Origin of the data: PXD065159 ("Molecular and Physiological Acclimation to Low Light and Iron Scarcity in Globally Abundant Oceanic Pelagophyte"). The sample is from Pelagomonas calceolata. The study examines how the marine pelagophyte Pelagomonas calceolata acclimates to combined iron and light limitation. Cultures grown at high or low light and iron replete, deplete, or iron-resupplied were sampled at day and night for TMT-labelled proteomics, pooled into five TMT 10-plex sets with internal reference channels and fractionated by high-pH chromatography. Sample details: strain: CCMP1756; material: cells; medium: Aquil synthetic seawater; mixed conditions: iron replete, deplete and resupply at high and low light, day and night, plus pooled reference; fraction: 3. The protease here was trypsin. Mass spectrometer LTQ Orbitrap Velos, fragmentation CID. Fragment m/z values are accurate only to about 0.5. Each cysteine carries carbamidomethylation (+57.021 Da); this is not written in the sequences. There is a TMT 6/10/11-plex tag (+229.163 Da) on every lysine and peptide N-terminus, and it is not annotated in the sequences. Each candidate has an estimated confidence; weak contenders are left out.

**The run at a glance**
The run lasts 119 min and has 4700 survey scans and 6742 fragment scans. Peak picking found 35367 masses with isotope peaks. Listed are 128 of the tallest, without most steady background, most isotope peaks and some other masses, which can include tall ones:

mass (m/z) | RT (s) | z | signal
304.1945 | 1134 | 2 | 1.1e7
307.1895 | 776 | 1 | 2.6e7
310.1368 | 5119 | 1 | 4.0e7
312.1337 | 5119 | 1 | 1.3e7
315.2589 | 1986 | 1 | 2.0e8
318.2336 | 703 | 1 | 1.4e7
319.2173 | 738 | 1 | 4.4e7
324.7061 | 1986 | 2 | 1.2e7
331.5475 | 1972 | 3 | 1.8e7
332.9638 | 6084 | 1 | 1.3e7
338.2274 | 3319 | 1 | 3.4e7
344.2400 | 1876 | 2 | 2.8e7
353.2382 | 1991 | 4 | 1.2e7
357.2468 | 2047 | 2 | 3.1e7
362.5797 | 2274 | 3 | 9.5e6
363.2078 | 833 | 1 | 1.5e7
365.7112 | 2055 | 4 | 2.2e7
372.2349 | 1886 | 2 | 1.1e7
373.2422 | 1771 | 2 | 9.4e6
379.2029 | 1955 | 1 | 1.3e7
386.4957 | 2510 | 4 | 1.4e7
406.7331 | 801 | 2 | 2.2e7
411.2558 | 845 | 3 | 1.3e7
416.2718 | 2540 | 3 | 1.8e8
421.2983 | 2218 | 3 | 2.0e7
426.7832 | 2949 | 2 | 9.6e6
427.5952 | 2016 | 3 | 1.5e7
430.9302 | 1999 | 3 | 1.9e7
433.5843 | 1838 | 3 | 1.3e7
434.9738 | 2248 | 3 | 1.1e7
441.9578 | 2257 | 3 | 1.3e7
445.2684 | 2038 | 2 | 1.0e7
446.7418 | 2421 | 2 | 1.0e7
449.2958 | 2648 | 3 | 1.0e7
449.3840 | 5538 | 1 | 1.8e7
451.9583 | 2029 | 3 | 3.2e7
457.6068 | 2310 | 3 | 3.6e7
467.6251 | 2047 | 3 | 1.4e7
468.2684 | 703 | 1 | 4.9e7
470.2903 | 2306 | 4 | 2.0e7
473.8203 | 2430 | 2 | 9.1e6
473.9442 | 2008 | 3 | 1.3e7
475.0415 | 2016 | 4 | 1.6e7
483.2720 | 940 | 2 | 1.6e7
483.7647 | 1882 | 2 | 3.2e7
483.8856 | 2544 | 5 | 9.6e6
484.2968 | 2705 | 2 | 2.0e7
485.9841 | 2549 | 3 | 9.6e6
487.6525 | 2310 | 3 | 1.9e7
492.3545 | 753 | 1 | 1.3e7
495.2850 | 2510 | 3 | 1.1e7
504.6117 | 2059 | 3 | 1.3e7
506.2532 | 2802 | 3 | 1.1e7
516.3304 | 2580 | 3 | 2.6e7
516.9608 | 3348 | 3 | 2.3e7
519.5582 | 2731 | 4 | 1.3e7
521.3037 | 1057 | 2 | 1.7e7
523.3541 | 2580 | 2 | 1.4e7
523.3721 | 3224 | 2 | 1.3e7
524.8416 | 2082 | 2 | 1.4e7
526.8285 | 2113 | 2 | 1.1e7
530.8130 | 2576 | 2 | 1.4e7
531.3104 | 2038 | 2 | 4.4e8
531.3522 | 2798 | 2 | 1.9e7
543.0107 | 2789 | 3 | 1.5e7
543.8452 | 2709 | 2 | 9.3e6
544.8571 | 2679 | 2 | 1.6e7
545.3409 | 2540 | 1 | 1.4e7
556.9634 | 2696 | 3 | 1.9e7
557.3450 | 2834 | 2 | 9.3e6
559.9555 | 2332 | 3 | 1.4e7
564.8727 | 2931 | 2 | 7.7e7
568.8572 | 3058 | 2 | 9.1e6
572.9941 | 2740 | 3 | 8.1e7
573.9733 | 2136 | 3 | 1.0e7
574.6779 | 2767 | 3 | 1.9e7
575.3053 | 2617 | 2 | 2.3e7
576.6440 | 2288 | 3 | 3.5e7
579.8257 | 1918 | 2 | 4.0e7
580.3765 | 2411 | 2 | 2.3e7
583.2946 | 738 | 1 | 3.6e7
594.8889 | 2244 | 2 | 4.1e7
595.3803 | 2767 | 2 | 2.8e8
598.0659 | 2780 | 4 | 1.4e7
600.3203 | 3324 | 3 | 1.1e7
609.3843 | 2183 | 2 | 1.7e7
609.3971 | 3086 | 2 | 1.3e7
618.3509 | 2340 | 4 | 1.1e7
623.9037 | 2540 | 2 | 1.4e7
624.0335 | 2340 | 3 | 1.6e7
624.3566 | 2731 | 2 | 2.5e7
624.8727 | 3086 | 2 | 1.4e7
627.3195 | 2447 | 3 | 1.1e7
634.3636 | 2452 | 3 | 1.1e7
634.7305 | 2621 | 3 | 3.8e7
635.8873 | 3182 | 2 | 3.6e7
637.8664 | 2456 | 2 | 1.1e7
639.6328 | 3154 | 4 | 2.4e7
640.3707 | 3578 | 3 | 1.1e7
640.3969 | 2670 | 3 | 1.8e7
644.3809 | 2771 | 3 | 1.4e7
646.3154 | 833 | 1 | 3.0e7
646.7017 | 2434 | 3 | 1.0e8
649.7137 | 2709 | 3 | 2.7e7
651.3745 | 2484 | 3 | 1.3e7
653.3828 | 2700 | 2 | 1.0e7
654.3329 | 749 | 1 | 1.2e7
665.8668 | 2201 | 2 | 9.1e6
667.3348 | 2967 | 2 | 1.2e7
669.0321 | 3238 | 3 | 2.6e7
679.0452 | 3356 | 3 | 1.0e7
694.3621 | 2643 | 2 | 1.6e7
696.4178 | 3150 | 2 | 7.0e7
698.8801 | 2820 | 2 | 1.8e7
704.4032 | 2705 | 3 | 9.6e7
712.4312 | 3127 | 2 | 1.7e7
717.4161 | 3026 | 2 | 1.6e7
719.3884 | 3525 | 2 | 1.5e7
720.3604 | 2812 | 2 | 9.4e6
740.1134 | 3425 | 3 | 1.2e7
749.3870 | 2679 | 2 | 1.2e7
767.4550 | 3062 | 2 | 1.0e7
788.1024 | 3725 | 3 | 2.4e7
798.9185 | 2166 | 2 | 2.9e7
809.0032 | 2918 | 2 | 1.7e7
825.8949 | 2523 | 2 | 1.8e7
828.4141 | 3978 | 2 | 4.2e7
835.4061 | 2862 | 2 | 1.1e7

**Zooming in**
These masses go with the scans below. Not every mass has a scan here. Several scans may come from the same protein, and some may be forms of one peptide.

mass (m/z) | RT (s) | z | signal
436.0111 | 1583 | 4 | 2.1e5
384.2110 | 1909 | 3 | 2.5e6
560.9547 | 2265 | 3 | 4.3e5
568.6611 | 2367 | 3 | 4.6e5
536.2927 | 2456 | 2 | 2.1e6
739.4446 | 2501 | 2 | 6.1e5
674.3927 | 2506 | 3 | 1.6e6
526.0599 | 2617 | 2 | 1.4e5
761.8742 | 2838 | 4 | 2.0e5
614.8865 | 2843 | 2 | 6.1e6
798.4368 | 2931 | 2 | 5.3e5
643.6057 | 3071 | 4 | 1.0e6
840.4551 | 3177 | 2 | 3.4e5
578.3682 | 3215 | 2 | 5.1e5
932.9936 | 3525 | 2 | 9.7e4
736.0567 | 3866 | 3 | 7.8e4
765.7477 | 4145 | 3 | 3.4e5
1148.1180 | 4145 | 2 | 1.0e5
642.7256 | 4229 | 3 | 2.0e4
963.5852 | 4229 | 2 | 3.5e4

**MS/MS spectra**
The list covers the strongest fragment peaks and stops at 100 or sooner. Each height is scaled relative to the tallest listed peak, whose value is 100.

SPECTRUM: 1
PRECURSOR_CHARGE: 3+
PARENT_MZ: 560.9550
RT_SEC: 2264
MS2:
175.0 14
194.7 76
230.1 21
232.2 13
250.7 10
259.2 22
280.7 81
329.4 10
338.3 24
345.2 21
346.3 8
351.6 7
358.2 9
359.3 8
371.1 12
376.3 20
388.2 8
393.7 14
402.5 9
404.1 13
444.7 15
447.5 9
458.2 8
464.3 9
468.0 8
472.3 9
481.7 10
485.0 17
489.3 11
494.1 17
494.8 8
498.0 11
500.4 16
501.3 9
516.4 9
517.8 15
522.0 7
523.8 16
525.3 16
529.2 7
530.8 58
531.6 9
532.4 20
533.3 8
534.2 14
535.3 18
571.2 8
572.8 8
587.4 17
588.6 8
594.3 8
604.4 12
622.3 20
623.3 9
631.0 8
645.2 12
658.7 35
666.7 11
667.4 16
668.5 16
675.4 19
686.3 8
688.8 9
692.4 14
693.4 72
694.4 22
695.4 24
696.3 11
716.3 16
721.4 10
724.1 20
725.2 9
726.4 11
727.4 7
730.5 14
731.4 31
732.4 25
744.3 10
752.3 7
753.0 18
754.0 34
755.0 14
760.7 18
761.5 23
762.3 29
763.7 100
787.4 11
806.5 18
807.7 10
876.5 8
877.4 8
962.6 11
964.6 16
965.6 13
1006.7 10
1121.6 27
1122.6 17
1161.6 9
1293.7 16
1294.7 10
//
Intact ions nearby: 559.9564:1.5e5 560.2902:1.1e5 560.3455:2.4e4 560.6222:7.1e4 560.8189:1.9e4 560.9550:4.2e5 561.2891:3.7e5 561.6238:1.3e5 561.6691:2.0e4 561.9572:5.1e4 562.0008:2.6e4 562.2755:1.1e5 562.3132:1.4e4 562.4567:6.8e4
Suggested sequence: YAASALAEDGDGRR
Confidence in the match: secure
Protein: Aspartyl/asparaginy/proline hydroxylase domain-containing protein (PECAL_4P18030, A0A8J2X4N2)
Annotated peaks:
| m/z | ion |
|---|---|
| 175.0 | y1 |
| 388.2 | y3 |
| 194.7 | y3²⁺ |
| 280.7 | y5²⁺ |
| 675.4 | y6 |
| 464.3 | b2 |
| 535.3 | b3 |
| 622.3 | b4 |
| 693.4 | b5 |
| 806.5 | b6 |
| 877.4 | b7 |
| 1006.7 | b8 |
| 1121.6 | b9 |
| 1293.7 | b11 |
| 754.0 | b13²⁺ |
| 604.4 | b4-H2O |
| 494.8 | y9²⁺ or b8-H2O²⁺ |
| 623.3 | b4 13C |
| 694.4 | b5 13C |
| 1122.6 | b9 13C |
| 1294.7 | b11 13C |

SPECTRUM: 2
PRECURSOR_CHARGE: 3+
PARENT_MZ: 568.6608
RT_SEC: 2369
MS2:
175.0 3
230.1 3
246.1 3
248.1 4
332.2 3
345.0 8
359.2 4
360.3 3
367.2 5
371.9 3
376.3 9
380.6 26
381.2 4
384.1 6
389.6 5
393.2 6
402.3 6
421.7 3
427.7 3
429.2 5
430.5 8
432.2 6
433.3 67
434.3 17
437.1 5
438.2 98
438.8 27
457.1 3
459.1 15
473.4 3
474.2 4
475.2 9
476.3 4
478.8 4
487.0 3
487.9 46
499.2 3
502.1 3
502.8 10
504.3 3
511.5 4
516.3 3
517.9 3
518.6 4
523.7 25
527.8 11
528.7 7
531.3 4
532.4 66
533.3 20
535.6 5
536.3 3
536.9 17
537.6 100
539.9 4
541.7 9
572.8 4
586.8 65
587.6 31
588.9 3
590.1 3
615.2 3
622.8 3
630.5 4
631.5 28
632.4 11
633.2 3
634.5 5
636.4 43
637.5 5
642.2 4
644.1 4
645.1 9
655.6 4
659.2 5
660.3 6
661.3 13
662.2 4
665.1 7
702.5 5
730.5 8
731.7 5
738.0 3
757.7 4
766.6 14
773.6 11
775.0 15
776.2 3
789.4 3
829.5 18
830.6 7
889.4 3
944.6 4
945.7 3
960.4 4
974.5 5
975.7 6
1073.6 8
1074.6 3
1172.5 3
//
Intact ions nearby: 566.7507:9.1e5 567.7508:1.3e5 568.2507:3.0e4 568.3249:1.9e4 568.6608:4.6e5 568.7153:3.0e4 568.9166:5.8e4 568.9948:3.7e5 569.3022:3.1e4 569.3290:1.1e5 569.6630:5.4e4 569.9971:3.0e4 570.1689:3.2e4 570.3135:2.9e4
Suggested sequence: DRGSDDVVVVGK
Confidence in the match: secure
Protein: RRM domain-containing protein (PECAL_5P11580, A0A8J2WQL4)
Annotated peaks:
| m/z | ion |
|---|---|
| 376.3 | y1 |
| 433.3 | y2 |
| 532.4 | y3 |
| 631.5 | y4 |
| 730.5 | y5 |
| 829.5 | y6 |
| 944.6 | y7 |
| 380.6 | b5²⁺ |
| 438.2 | b6²⁺ |
| 974.5 | b7 |
| 487.9 | b7²⁺ |
| 1073.6 | b8 |
| 537.6 | b8²⁺ |
| 1172.5 | b9 |
| 586.8 | b9²⁺ |
| 636.4 | b10²⁺ |
| 359.2 | y1-NH3 |
| 434.3 | y2 13C |
| 533.3 | y3 13C |
| 632.4 | y4 13C |
| 830.6 | y6 13C |
| 945.7 | y7 13C |
| 1074.6 | b8 13C |

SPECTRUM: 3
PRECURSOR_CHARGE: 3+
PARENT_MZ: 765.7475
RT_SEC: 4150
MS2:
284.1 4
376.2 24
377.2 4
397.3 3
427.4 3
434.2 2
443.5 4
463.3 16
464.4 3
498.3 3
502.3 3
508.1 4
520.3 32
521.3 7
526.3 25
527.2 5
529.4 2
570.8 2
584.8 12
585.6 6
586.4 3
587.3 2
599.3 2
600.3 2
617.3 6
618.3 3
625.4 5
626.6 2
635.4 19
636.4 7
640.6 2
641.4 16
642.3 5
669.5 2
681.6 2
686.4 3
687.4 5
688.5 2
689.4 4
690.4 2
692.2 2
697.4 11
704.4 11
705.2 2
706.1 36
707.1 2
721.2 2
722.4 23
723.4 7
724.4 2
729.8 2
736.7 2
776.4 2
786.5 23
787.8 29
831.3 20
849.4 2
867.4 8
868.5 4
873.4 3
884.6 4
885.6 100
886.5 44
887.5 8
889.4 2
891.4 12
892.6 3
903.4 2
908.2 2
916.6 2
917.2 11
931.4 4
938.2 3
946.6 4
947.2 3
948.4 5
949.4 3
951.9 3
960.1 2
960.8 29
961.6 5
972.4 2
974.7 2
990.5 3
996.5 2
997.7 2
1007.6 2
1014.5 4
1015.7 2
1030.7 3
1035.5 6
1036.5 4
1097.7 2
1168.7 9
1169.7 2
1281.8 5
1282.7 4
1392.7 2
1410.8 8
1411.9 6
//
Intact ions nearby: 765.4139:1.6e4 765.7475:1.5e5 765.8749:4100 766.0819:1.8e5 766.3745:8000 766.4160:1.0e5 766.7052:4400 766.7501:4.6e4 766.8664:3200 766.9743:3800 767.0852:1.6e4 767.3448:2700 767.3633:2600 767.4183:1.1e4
Suggested sequence: LGWTVVPDALEYSDGSK
Confidence in the match: secure
Protein: Aminotransferase class I/classII large domain-containing protein (PECAL_4P15260, A0A8J2SWJ6)
Annotated peaks:
| m/z | ion |
|---|---|
| 376.2 | y1 |
| 463.3 | y2 |
| 520.3 | y3 |
| 635.4 | y4 |
| 722.4 | y5 |
| 1014.5 | y7 |
| 948.4 | y15²⁺ |
| 687.4 | b4 |
| 786.5 | b5 |
| 1168.7 | b9 |
| 584.8 | b9²⁺ |
| 1281.8 | b10 |
| 641.4 | b10²⁺ |
| 787.8 | b12²⁺ |
| 831.3 | b13²⁺ |
| 917.2 | b15²⁺ |
| 960.8 | b16²⁺ |
| 704.4 | y5-H2O |
| 669.5 | b4-H2O |
| 706.1 | b11²⁺ or y11²⁺ |
| 885.6 | b6 or y6 |
| 377.2 | y1 13C |
| 464.4 | y2 13C |
| 521.3 | y3 13C |
| 636.4 | y4 13C |
| 688.5 | b4 13C |
| 723.4 | y5 13C |
| 1169.7 | b9 13C |
| 1282.7 | b10 13C |

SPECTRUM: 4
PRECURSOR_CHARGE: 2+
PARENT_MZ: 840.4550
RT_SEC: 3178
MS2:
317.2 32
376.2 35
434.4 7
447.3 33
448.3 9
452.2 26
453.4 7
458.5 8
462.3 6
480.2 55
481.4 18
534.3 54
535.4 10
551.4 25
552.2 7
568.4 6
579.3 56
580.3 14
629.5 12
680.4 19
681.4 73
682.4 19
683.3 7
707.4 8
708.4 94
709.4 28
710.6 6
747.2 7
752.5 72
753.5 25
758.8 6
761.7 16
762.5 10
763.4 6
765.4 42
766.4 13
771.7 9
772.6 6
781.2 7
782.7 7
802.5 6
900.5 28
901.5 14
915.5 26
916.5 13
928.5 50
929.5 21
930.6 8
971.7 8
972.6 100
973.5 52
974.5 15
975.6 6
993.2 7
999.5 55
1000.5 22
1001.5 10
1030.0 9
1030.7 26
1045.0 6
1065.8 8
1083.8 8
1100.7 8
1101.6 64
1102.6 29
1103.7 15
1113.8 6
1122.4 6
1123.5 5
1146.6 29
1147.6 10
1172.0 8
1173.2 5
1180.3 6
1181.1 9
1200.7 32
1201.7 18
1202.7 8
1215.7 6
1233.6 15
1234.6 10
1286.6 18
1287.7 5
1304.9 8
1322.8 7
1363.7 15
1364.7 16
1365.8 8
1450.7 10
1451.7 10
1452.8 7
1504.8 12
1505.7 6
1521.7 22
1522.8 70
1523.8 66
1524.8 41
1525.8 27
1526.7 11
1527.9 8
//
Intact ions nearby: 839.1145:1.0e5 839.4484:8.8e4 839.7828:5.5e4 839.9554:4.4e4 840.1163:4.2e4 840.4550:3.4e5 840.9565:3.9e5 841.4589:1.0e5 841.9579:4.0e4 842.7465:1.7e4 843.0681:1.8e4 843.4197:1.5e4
Suggested sequence: SYVEGYAFSAK
Confidence in the match: secure
Protein: Translation elongation factor EF1B beta/delta subunit guanine nucleotide exchange domain-containing protein (PECAL_2P08750, A0A8J2SCE2)
Annotated peaks:
| m/z | ion |
|---|---|
| 376.2 | y1 |
| 447.3 | y2 |
| 534.3 | y3 |
| 681.4 | y4 |
| 752.5 | y5 |
| 915.5 | y6 |
| 458.5 | y6²⁺ |
| 972.6 | y7 |
| 1101.6 | y8 |
| 1200.7 | y9 |
| 1363.7 | y10 |
| 317.2 | b1 |
| 480.2 | b2 |
| 579.3 | b3 |
| 708.4 | b4 |
| 765.4 | b5 |
| 928.5 | b6 |
| 999.5 | b7 |
| 1146.6 | b8 |
| 1233.6 | b9 |
| 462.3 | b2-H2O |
| 1215.7 | b9-H2O |
| 1286.6 | b10-H2O |
| 452.2 | a2 |
| 551.4 | a3 |
| 680.4 | a4 |
| 900.5 | a6 |
| 448.3 | y2 13C |
| 481.4 | b2 13C |
| 535.4 | y3 13C |
| 580.3 | b3 13C |
| 682.4 | y4 13C |
| 709.4 | b4 13C |
| 753.5 | y5 13C |
| 766.4 | b5 13C |
| 916.5 | y6 13C |
| 929.5 | b6 13C |
| 973.5 | y7 13C |
| 1000.5 | b7 13C |
| 1102.6 | y8 13C |
| 1147.6 | b8 13C |
| 1201.7 | y9 13C |
| 1234.6 | b9 13C |
| 1364.7 | y10 13C |

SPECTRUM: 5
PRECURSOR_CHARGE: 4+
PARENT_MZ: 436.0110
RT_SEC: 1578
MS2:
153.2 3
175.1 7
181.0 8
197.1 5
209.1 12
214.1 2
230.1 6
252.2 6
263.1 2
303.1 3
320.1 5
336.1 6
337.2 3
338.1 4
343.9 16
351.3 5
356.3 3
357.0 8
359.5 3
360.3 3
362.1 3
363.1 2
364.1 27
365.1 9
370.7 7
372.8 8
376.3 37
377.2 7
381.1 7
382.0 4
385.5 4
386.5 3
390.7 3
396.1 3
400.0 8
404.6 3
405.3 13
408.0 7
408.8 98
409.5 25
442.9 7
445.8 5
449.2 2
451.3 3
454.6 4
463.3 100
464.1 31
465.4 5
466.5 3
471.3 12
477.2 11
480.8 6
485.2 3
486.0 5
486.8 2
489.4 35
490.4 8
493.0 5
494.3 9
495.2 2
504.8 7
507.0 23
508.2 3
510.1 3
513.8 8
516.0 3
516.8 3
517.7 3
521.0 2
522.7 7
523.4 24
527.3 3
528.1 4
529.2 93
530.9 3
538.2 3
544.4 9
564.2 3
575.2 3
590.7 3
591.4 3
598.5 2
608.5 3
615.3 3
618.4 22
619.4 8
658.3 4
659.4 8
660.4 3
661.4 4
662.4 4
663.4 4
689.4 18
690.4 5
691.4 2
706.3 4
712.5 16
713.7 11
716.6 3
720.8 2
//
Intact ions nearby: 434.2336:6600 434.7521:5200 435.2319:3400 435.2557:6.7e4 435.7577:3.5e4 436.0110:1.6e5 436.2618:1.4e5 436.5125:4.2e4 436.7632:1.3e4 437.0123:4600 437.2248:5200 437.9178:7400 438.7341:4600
Suggested sequence: no peptide assigned

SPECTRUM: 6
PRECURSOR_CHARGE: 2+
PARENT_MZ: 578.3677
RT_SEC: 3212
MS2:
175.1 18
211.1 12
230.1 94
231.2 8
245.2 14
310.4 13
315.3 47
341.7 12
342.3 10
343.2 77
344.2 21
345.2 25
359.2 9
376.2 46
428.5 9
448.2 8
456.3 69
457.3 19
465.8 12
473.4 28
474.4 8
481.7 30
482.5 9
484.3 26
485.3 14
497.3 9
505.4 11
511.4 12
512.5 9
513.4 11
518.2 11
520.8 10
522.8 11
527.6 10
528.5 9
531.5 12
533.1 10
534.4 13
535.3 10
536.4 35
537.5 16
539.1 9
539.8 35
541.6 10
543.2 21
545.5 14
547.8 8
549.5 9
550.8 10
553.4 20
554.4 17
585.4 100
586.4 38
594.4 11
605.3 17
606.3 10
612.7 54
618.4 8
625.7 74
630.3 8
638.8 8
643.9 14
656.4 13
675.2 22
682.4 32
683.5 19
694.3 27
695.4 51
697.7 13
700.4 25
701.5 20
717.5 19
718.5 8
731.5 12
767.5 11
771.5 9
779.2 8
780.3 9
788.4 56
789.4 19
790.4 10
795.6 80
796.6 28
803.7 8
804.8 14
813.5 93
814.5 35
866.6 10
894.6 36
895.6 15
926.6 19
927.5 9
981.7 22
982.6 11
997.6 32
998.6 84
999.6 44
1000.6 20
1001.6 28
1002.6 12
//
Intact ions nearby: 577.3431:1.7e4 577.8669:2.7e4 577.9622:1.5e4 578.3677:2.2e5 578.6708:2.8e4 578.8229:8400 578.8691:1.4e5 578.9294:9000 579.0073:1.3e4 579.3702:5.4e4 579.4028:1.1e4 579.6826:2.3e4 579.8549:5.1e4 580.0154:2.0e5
Suggested sequence: IIEPLVSR
Confidence in the match: probable
Protein: AAA+ ATPase domain-containing protein (PCAL00307_LOCUS12965, A0A7S3ZXZ4)
Annotated peaks:
| m/z | ion |
|---|---|
| 175.1 | y1 |
| 700.4 | y6 |
| 813.5 | y7 |
| 343.2 | b1 |
| 456.3 | b2 |
| 585.4 | b3 |
| 682.4 | b4 |
| 795.6 | b5 |
| 894.6 | b6 |
| 981.7 | b7 |
| 315.3 | a1 |
| 586.4 | b3 13C |
| 683.5 | b4 13C |
| 796.6 | b5 13C |
| 814.5 | y7 13C |
| 895.6 | b6 13C |
| 982.6 | b7 13C |

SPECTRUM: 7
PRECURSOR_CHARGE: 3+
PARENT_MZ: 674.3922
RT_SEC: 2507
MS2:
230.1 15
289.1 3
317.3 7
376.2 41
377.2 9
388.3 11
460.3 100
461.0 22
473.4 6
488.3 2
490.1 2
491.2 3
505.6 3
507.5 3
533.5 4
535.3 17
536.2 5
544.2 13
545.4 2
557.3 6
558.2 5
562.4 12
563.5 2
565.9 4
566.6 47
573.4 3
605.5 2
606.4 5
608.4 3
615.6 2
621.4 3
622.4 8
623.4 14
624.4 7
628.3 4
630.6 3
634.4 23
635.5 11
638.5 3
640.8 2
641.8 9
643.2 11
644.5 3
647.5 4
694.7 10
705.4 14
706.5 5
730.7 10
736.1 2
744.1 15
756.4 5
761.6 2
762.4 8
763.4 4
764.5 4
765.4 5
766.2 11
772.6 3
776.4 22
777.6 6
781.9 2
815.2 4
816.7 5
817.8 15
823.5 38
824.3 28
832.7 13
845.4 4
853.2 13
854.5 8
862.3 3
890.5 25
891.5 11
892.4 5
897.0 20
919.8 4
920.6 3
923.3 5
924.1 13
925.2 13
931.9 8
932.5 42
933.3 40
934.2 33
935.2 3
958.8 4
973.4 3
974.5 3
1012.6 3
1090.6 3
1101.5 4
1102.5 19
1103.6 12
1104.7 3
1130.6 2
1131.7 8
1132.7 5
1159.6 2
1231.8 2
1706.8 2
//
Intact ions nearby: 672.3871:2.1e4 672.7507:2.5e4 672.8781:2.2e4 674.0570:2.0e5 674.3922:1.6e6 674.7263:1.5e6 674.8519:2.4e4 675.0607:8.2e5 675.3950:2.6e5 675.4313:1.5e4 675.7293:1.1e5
Suggested sequence: SAFVAANPDKADK
Confidence in the match: secure
Protein: Aminotransferase class I/classII large domain-containing protein (PECAL_4P15260, A0A8J2SWJ6)
Annotated peaks:
| m/z | ion |
|---|---|
| 376.2 | y1 |
| 491.2 | y2 |
| 562.4 | y3 |
| 460.3 | y4²⁺ |
| 1131.7 | y6 |
| 566.6 | y6²⁺ |
| 623.4 | y7²⁺ |
| 694.7 | y9²⁺ |
| 744.1 | y10²⁺ |
| 817.8 | y11²⁺ |
| 853.2 | y12²⁺ |
| 317.3 | b1 |
| 388.3 | b2 |
| 535.3 | b3 |
| 634.4 | b4 |
| 705.4 | b5 |
| 776.4 | b6 |
| 890.5 | b7 |
| 1102.5 | b9 |
| 730.7 | b10²⁺ |
| 766.2 | b11²⁺ |
| 823.5 | b12²⁺ |
| 557.3 | y6-H2O²⁺ |
| 289.1 | a1 |
| 377.2 | y1 13C |
| 536.2 | b3 13C |
| 563.5 | y3 13C |
| 635.5 | b4 13C |
| 706.5 | b5 13C |
| 891.5 | b7 13C |
| 1103.6 | b9 13C |
| 1132.7 | y6 13C |

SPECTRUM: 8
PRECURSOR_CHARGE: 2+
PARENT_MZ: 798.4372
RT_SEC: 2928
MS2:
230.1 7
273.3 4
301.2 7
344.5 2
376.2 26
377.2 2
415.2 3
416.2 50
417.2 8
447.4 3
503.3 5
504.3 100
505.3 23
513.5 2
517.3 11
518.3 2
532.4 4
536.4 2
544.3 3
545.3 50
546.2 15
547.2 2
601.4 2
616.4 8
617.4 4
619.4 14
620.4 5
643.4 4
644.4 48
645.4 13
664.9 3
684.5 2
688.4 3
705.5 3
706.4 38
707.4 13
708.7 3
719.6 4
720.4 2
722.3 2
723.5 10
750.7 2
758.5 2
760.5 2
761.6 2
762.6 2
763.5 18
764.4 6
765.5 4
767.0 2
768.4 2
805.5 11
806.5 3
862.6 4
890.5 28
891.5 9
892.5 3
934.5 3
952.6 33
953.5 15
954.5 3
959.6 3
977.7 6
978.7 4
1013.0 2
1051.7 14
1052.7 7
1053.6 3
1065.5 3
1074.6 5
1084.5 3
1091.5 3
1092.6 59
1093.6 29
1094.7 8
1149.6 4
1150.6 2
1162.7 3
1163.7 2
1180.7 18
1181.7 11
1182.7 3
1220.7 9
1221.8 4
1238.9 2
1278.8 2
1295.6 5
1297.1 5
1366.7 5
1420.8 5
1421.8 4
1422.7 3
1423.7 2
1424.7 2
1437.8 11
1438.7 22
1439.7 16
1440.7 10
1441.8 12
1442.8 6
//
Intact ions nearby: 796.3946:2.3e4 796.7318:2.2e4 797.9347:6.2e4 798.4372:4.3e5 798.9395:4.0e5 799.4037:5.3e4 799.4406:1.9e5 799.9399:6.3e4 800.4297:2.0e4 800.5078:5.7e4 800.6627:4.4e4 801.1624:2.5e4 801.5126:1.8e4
Suggested sequence: ADEVFVSDGAK
Confidence in the match: secure
Protein: Aminotransferase class I/classII large domain-containing protein (PECAL_4P15260, A0A8J2SWJ6)
Annotated peaks:
| m/z | ion |
|---|---|
| 376.2 | y1 |
| 447.4 | y2 |
| 504.3 | y3 |
| 619.4 | y4 |
| 706.4 | y5 |
| 805.5 | y6 |
| 952.6 | y7 |
| 1051.7 | y8 |
| 1180.7 | y9 |
| 1295.6 | y10 |
| 301.2 | b1 |
| 416.2 | b2 |
| 545.3 | b3 |
| 644.4 | b4 |
| 890.5 | b6 |
| 1092.6 | b8 |
| 1149.6 | b9 |
| 1220.7 | b10 |
| 601.4 | y4-H2O |
| 688.4 | y5-H2O |
| 934.5 | y7-H2O |
| 1162.7 | y9-H2O |
| 1278.8 | y10-NH3 |
| 959.6 | b7-H2O |
| 1074.6 | b8-H2O |
| 273.3 | a1 |
| 517.3 | a3 |
| 616.4 | a4 |
| 763.5 | a5 |
| 377.2 | y1 13C |
| 417.2 | b2 13C |
| 505.3 | y3 13C |
| 546.2 | b3 13C |
| 620.4 | y4 13C |
| 645.4 | b4 13C |
| 707.4 | y5 13C |
| 806.5 | y6 13C |
| 891.5 | b6 13C |
| 953.5 | y7 13C |
| 1052.7 | y8 13C |
| 1093.6 | b8 13C |
| 1150.6 | b9 13C |
| 1181.7 | y9 13C |
| 1221.8 | b10 13C |

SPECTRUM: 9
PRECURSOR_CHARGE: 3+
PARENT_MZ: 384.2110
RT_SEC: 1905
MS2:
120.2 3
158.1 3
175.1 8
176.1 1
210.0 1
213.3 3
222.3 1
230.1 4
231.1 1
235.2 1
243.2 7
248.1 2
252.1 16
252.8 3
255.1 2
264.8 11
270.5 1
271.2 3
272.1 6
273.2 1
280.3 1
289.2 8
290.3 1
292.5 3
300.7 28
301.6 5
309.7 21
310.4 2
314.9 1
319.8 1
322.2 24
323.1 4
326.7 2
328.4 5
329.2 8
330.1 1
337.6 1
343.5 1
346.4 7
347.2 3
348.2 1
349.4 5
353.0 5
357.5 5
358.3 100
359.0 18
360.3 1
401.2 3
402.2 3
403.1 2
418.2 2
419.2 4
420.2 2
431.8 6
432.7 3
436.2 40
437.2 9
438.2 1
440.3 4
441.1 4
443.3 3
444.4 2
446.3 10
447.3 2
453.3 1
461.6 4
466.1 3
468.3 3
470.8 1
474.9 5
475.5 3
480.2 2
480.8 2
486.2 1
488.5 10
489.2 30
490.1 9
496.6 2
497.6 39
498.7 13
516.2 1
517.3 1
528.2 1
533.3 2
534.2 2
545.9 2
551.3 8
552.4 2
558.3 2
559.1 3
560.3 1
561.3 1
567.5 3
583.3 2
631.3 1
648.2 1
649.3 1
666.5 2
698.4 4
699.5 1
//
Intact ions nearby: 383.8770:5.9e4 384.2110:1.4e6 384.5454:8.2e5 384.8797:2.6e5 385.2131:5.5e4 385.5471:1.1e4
Suggested sequence: VRDDFNR
Confidence in the match: probable
Protein: Aminotransferase class I/classII large domain-containing protein (PECAL_4P15260, A0A8J2SWJ6)
Annotated peaks:
| m/z | ion |
|---|---|
| 175.1 | y1 |
| 289.2 | y2 |
| 436.2 | y3 |
| 551.3 | y4 |
| 329.2 | b1 |
| 300.7 | b3²⁺ |
| 358.3 | b4²⁺ |
| 431.8 | b5²⁺ |
| 489.2 | b6²⁺ |
| 158.1 | y1-NH3 |
| 272.1 | y2-NH3 |
| 418.2 | y3-H2O |
| 419.2 | y3-NH3 |
| 468.3 | b2-NH3 |
| 120.2 | imm F |
| 420.2 | y3-NH3 13C |
| 437.2 | y3 13C |
| 552.4 | y4 13C |

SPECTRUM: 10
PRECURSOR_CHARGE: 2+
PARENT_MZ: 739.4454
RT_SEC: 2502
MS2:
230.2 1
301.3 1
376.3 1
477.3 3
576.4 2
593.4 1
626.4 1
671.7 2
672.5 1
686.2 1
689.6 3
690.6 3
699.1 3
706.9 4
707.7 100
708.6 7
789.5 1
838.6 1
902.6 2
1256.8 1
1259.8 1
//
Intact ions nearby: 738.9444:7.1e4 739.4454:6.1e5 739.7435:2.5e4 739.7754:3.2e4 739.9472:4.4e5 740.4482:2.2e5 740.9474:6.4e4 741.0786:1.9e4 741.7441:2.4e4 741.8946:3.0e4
Suggested sequence: AAGM[Oxidation]NVIVTK
Confidence in the match: probable
Protein: Uncharacterized protein (PECAL_3P15630, A0A8J2SJB9)
Annotated peaks:
| m/z | ion |
|---|---|
| 477.3 | y2 |
| 689.6 | y4 |
| 301.3 | b1 |
| 690.6 | b5 |
| 789.5 | b6 |

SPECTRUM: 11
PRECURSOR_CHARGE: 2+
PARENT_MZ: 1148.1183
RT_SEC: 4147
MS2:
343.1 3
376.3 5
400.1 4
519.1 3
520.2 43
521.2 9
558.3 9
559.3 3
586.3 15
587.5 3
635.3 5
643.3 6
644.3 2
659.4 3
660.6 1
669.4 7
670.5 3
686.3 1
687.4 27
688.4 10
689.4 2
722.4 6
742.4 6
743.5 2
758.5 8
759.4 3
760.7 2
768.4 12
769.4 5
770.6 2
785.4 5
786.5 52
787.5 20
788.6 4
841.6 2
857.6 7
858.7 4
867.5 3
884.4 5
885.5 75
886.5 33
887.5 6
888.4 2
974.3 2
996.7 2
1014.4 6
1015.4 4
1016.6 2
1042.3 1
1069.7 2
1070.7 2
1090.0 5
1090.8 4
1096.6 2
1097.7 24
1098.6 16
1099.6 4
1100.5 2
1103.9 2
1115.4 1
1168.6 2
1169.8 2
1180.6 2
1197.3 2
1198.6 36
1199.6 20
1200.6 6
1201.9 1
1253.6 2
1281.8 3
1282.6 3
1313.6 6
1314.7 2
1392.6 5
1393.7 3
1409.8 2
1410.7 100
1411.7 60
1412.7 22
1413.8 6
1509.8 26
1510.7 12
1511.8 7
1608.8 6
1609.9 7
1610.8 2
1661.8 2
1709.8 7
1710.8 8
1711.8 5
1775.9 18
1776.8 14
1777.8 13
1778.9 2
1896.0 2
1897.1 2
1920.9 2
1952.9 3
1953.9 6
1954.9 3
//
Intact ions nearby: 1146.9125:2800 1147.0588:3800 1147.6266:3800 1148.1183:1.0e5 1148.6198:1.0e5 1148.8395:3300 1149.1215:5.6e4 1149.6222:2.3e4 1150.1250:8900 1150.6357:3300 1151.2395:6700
Same neutral mass as scan 3, at another charge and at about the same time. The peaks in common include that scan's b5, b9, b10, y1, y3, y4, y5 and y7.
Suggested sequence: LGWTVVPDALEYSDGSK
Confidence in the match: secure
Protein: Aminotransferase class I/classII large domain-containing protein (PECAL_4P15260, A0A8J2SWJ6)
Annotated peaks:
| m/z | ion |
|---|---|
| 376.3 | y1 |
| 520.2 | y3 |
| 635.3 | y4 |
| 722.4 | y5 |
| 1014.4 | y7 |
| 1198.6 | y9 |
| 1313.6 | y10 |
| 1410.7 | y11 |
| 1509.8 | y12 |
| 1608.8 | y13 |
| 1709.8 | y14 |
| 1896.0 | y15 |
| 343.1 | b1 |
| 586.3 | b3 |
| 687.4 | b4 |
| 786.5 | b5 |
| 1097.7 | b8 |
| 1168.6 | b9 |
| 1281.8 | b10 |
| 1775.9 | b14 |
| 1180.6 | y9-H2O |
| 1392.6 | y11-H2O |
| 669.4 | b4-H2O |
| 768.4 | b5-H2O |
| 558.3 | a3 |
| 659.4 | a4 |
| 758.5 | a5 |
| 857.6 | a6 |
| 1069.7 | a8 |
| 885.5 | y6 or b6 |
| 521.2 | y3 13C |
| 587.5 | b3 13C |
| 670.5 | b4-H2O 13C |
| 688.4 | b4 13C |
| 787.5 | b5 13C |
| 1015.4 | y7 13C |
| 1098.6 | b8 13C |
| 1169.8 | b9 13C |
| 1199.6 | y9 13C |
| 1314.7 | y10 13C |
| 1411.7 | y11 13C |
| 1510.7 | y12 13C |
| 1609.9 | y13 13C |
| 1710.8 | y14 13C |
| 1776.8 | b14 13C |
| 1897.1 | y15 13C |

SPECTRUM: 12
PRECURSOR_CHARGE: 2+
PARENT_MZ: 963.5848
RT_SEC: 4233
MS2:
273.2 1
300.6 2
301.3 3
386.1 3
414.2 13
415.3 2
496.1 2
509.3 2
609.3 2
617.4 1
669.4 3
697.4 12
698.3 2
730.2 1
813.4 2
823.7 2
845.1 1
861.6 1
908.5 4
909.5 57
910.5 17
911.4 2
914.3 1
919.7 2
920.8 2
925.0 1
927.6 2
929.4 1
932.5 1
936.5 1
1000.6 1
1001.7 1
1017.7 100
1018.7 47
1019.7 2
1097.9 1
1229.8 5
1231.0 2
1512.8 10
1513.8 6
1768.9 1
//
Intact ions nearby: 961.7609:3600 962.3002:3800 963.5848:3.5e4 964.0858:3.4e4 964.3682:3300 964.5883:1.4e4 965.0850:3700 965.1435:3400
Suggested sequence: ALPGEPDPPPLLVIIR
Confidence in the match: probable
Protein: Phosphoglycerate mutase (PCAL00307_LOCUS2041, A0A7S4E2L8)
Annotated peaks:
| m/z | ion |
|---|---|
| 920.8 | y8 |
| 1017.7 | y9 |
| 1229.8 | y11 |
| 1512.8 | y14 |
| 301.3 | b1 |
| 414.2 | b2 |
| 697.4 | b5 |
| 909.5 | b7 |
| 386.1 | a2 |
| 669.4 | a5 |
| 415.3 | b2 13C |
| 698.3 | b5 13C |
| 910.5 | b7 13C |
| 1018.7 | y9 13C |
| 1231.0 | y11 13C |
| 1513.8 | y14 13C |

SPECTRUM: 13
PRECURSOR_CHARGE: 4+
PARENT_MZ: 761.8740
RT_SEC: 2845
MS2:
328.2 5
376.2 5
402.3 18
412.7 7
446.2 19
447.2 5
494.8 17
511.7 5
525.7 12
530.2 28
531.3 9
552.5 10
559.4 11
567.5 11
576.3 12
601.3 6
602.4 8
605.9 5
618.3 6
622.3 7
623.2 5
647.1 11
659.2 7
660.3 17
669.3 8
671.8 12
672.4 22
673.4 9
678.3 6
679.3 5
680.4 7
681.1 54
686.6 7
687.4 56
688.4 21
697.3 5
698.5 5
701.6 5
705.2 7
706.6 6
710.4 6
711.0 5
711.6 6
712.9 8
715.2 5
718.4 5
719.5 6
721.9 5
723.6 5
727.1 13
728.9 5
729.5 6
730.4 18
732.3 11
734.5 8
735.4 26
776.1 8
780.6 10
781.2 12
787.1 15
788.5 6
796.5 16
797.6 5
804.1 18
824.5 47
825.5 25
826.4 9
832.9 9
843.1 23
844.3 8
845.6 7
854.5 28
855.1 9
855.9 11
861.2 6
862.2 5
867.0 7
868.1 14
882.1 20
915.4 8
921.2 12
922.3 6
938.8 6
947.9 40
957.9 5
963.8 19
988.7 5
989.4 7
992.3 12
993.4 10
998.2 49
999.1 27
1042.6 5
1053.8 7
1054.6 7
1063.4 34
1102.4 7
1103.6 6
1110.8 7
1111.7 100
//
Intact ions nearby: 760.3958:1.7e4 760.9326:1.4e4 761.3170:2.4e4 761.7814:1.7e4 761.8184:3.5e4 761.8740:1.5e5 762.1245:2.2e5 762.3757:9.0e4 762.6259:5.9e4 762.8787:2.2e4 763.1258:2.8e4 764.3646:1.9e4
Suggested sequence: TDLQHPETWTMDQEDKNDVAGR
Confidence in the match: secure
Protein: Aminoglycoside phosphotransferase domain-containing protein (PECAL_2P00940, A0A8J2WTY5)
Annotated peaks:
| m/z | ion |
|---|---|
| 402.3 | y4 |
| 988.7 | y7 |
| 494.8 | y7²⁺ |
| 552.5 | y8²⁺ |
| 681.1 | y10²⁺ |
| 804.1 | y12²⁺ |
| 854.5 | y13²⁺ |
| 947.9 | y14²⁺ |
| 998.2 | y15²⁺ |
| 446.2 | b2 |
| 559.4 | b3 |
| 687.4 | b4 |
| 824.5 | b5 |
| 525.7 | b7²⁺ |
| 576.3 | b8²⁺ |
| 843.1 | b12²⁺ |
| 796.5 | a5 |
| 447.2 | b2 13C |
| 688.4 | b4 13C |
| 825.5 | b5 13C |

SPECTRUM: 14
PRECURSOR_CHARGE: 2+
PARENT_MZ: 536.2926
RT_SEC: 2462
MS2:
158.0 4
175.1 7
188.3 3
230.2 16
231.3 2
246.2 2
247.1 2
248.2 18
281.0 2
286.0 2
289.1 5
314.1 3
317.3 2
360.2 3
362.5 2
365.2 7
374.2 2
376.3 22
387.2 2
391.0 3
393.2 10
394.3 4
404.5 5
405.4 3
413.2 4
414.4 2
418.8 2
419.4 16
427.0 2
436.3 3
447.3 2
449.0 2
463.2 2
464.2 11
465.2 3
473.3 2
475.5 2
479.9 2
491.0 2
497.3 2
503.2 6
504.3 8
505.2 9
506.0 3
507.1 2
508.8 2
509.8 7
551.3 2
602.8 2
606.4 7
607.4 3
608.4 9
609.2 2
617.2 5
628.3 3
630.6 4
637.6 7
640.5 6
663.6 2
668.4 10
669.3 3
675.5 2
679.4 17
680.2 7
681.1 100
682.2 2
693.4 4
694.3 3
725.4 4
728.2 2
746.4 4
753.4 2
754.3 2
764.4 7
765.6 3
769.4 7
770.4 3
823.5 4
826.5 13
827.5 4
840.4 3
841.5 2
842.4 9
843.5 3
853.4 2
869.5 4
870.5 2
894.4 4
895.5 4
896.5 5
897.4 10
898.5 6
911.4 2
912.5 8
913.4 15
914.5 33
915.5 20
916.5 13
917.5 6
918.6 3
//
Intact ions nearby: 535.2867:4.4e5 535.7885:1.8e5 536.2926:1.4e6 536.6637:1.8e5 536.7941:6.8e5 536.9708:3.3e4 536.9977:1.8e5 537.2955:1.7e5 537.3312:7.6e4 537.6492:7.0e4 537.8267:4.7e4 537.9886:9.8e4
Suggested sequence: YAGFTGAR
Confidence in the match: probable
Protein: Aminotransferase class I/classII large domain-containing protein (PECAL_4P15260, A0A8J2SWJ6)
Annotated peaks:
| m/z | ion |
|---|---|
| 175.1 | y1 |
| 246.2 | y2 |
| 608.4 | y6 |
| 679.4 | y7 |
| 393.2 | b1 |
| 464.2 | b2 |
| 668.4 | b4 |
| 769.4 | b5 |
| 826.5 | b6 |
| 897.4 | b7 |
| 387.2 | y4-NH3 |
| 503.2 | b3-H2O |
| 504.3 | b3-NH3 |
| 365.2 | a1 |
| 436.3 | a2 |
| 394.3 | b1 13C |
| 465.2 | b2 13C |
| 609.2 | y6 13C |
| 669.3 | b4 13C |
| 680.2 | y7 13C |
| 770.4 | b5 13C |
| 827.5 | b6 13C |
| 898.5 | b7 13C |

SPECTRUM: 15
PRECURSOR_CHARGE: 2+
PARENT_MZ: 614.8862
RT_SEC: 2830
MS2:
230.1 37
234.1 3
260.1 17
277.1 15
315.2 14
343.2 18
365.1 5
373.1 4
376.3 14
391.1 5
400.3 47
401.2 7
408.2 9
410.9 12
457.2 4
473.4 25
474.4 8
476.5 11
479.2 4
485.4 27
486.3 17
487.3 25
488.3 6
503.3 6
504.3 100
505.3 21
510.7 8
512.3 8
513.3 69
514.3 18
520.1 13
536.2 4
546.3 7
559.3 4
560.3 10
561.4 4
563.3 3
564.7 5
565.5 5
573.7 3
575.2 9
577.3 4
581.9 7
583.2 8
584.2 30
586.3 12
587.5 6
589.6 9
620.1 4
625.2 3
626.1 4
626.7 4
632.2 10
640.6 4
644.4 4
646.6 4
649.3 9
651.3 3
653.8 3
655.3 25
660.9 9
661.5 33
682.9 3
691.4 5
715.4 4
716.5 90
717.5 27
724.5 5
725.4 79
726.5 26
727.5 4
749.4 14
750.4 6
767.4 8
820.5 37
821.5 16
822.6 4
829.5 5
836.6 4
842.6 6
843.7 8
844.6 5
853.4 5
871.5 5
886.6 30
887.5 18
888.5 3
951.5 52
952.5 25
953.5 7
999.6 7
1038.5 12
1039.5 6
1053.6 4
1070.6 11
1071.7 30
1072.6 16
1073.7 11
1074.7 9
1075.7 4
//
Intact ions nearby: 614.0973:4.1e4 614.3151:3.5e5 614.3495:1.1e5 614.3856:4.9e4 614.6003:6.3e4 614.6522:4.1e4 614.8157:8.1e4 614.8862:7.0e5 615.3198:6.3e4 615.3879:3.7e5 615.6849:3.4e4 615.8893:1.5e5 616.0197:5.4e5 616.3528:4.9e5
Suggested sequence: IGLPDQK
Confidence in the match: uncertain
Protein: Translation elongation factor EF1B beta/delta subunit guanine nucleotide exchange domain-containing protein (PECAL_2P08750, A0A8J2SCE2), if the peptide is right
Annotated peaks:
| m/z | ion |
|---|---|
| 376.3 | y1 |
| 504.3 | y2 |
| 716.5 | y4 |
| 829.5 | y5 |
| 886.6 | y6 |
| 343.2 | b1 |
| 400.3 | b2 |
| 513.3 | b3 |
| 725.4 | b5 |
| 853.4 | b6 |
| 487.3 | y2-NH3 |
| 315.2 | a1 |
| 485.4 | a3 |
| 401.2 | b2 13C |
| 488.3 | y2-NH3 13C |
| 505.3 | y2 13C |
| 514.3 | b3 13C |
| 717.5 | y4 13C |
| 726.5 | b5 13C |
| 887.5 | y6 13C |

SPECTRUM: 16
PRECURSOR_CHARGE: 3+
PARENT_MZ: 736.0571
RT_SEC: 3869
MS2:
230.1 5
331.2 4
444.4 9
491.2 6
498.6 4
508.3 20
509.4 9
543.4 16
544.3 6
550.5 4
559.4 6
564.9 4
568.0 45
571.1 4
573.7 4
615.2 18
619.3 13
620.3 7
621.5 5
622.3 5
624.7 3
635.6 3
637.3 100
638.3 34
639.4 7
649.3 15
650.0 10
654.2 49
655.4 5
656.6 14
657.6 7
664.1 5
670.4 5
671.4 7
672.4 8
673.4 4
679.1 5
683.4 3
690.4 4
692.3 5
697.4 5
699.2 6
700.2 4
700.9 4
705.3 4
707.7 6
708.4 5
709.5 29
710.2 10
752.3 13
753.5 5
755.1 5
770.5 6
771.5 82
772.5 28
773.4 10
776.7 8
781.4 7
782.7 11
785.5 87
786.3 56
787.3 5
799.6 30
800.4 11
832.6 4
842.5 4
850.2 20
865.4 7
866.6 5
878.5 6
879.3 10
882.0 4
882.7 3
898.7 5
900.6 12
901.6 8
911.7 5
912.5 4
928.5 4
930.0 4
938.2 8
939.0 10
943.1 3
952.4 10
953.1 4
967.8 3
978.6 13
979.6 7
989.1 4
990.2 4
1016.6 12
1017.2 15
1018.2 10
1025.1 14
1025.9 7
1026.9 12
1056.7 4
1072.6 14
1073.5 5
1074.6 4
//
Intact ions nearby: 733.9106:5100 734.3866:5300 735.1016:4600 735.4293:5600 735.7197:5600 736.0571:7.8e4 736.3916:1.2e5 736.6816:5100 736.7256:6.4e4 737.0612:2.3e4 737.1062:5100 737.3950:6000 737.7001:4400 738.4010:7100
Suggested sequence: TLVLDEGDRLLDEGFER
Confidence in the match: secure
Protein: RNA helicase (PCAL00307_LOCUS10933, A0A7S3ZVV6)
Annotated peaks:
| m/z | ion |
|---|---|
| 508.3 | y4 |
| 637.3 | y5 |
| 752.3 | y6 |
| 865.4 | y7 |
| 978.6 | y8 |
| 568.0 | y9²⁺ |
| 654.2 | y11²⁺ |
| 882.0 | y15²⁺ |
| 331.2 | b1 |
| 444.4 | b2 |
| 543.4 | b3 |
| 656.6 | b4 |
| 771.5 | b5 |
| 900.6 | b6 |
| 1072.6 | b8 |
| 615.2 | b9²⁺ |
| 671.4 | b10²⁺ |
| 785.5 | b12²⁺ |
| 850.2 | b13²⁺ |
| 878.5 | b14²⁺ |
| 952.4 | b15²⁺ |
| 1016.6 | b16²⁺ |
| 491.2 | y4-NH3 |
| 619.3 | y5-H2O |
| 709.5 | y12-H2O²⁺ |
| 509.4 | y4 13C |
| 544.3 | b3 13C |
| 638.3 | y5 13C |
| 657.6 | b4 13C |
| 772.5 | b5 13C |
| 901.6 | b6 13C |
| 979.6 | y8 13C |
| 1073.5 | b8 13C |

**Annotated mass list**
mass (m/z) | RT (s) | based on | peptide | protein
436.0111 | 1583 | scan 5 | unknown | -
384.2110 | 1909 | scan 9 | VRDDFNR | Aminotransferase class I/classII large domain-containing protein (A0A8J2SWJ6)
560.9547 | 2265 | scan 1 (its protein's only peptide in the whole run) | YAASALAEDGDGRR | Aspartyl/asparaginy/proline hydroxylase domain-containing protein (A0A8J2X4N2) (rests on one peptide)
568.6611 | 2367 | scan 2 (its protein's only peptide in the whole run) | DRGSDDVVVVGK | RRM domain-containing protein (A0A8J2WQL4) (rests on one peptide)
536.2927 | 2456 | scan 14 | YAGFTGAR | Aminotransferase class I/classII large domain-containing protein (A0A8J2SWJ6)
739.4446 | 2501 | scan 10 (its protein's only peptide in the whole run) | AAGM[Oxidation]NVIVTK | Uncharacterized protein (A0A8J2SJB9) (rests on one peptide)
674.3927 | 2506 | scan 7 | SAFVAANPDKADK | Aminotransferase class I/classII large domain-containing protein (A0A8J2SWJ6)
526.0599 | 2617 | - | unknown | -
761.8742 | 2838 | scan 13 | TDLQHPETWTMDQEDKNDVAGR | Aminoglycoside phosphotransferase domain-containing protein (A0A8J2WTY5)
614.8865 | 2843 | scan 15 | IGLPDQK (uncertain) | Translation elongation factor EF1B beta/delta subunit guanine nucleotide exchange domain-containing protein (A0A8J2SCE2), if the peptide is right
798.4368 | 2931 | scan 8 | ADEVFVSDGAK | Aminotransferase class I/classII large domain-containing protein (A0A8J2SWJ6)
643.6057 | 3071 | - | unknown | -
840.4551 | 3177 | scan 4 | SYVEGYAFSAK | Translation elongation factor EF1B beta/delta subunit guanine nucleotide exchange domain-containing protein (A0A8J2SCE2)
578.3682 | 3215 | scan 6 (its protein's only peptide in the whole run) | IIEPLVSR | AAA+ ATPase domain-containing protein (A0A7S3ZXZ4) (rests on one peptide)
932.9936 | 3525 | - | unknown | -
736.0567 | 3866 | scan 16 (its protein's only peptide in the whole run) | TLVLDEGDRLLDEGFER | RNA helicase (A0A7S3ZVV6) (rests on one peptide)
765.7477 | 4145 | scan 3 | LGWTVVPDALEYSDGSK | Aminotransferase class I/classII large domain-containing protein (A0A8J2SWJ6)
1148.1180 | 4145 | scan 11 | LGWTVVPDALEYSDGSK | Aminotransferase class I/classII large domain-containing protein (A0A8J2SWJ6)
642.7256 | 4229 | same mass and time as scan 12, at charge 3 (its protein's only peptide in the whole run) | ALPGEPDPPPLLVIIR | Phosphoglycerate mutase (A0A7S4E2L8) (rests on one peptide)
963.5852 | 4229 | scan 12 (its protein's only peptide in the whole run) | ALPGEPDPPPLLVIIR | Phosphoglycerate mutase (A0A7S4E2L8) (rests on one peptide)

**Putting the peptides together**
- Scans 3, 7, 8, 9, 11 and 14: 5 peptides of Aminotransferase class I/classII large domain-containing protein (PECAL_4P15260, A0A8J2SWJ6). These scans cover residues 39-51, 113-123 and 265-296 of its 424 residues.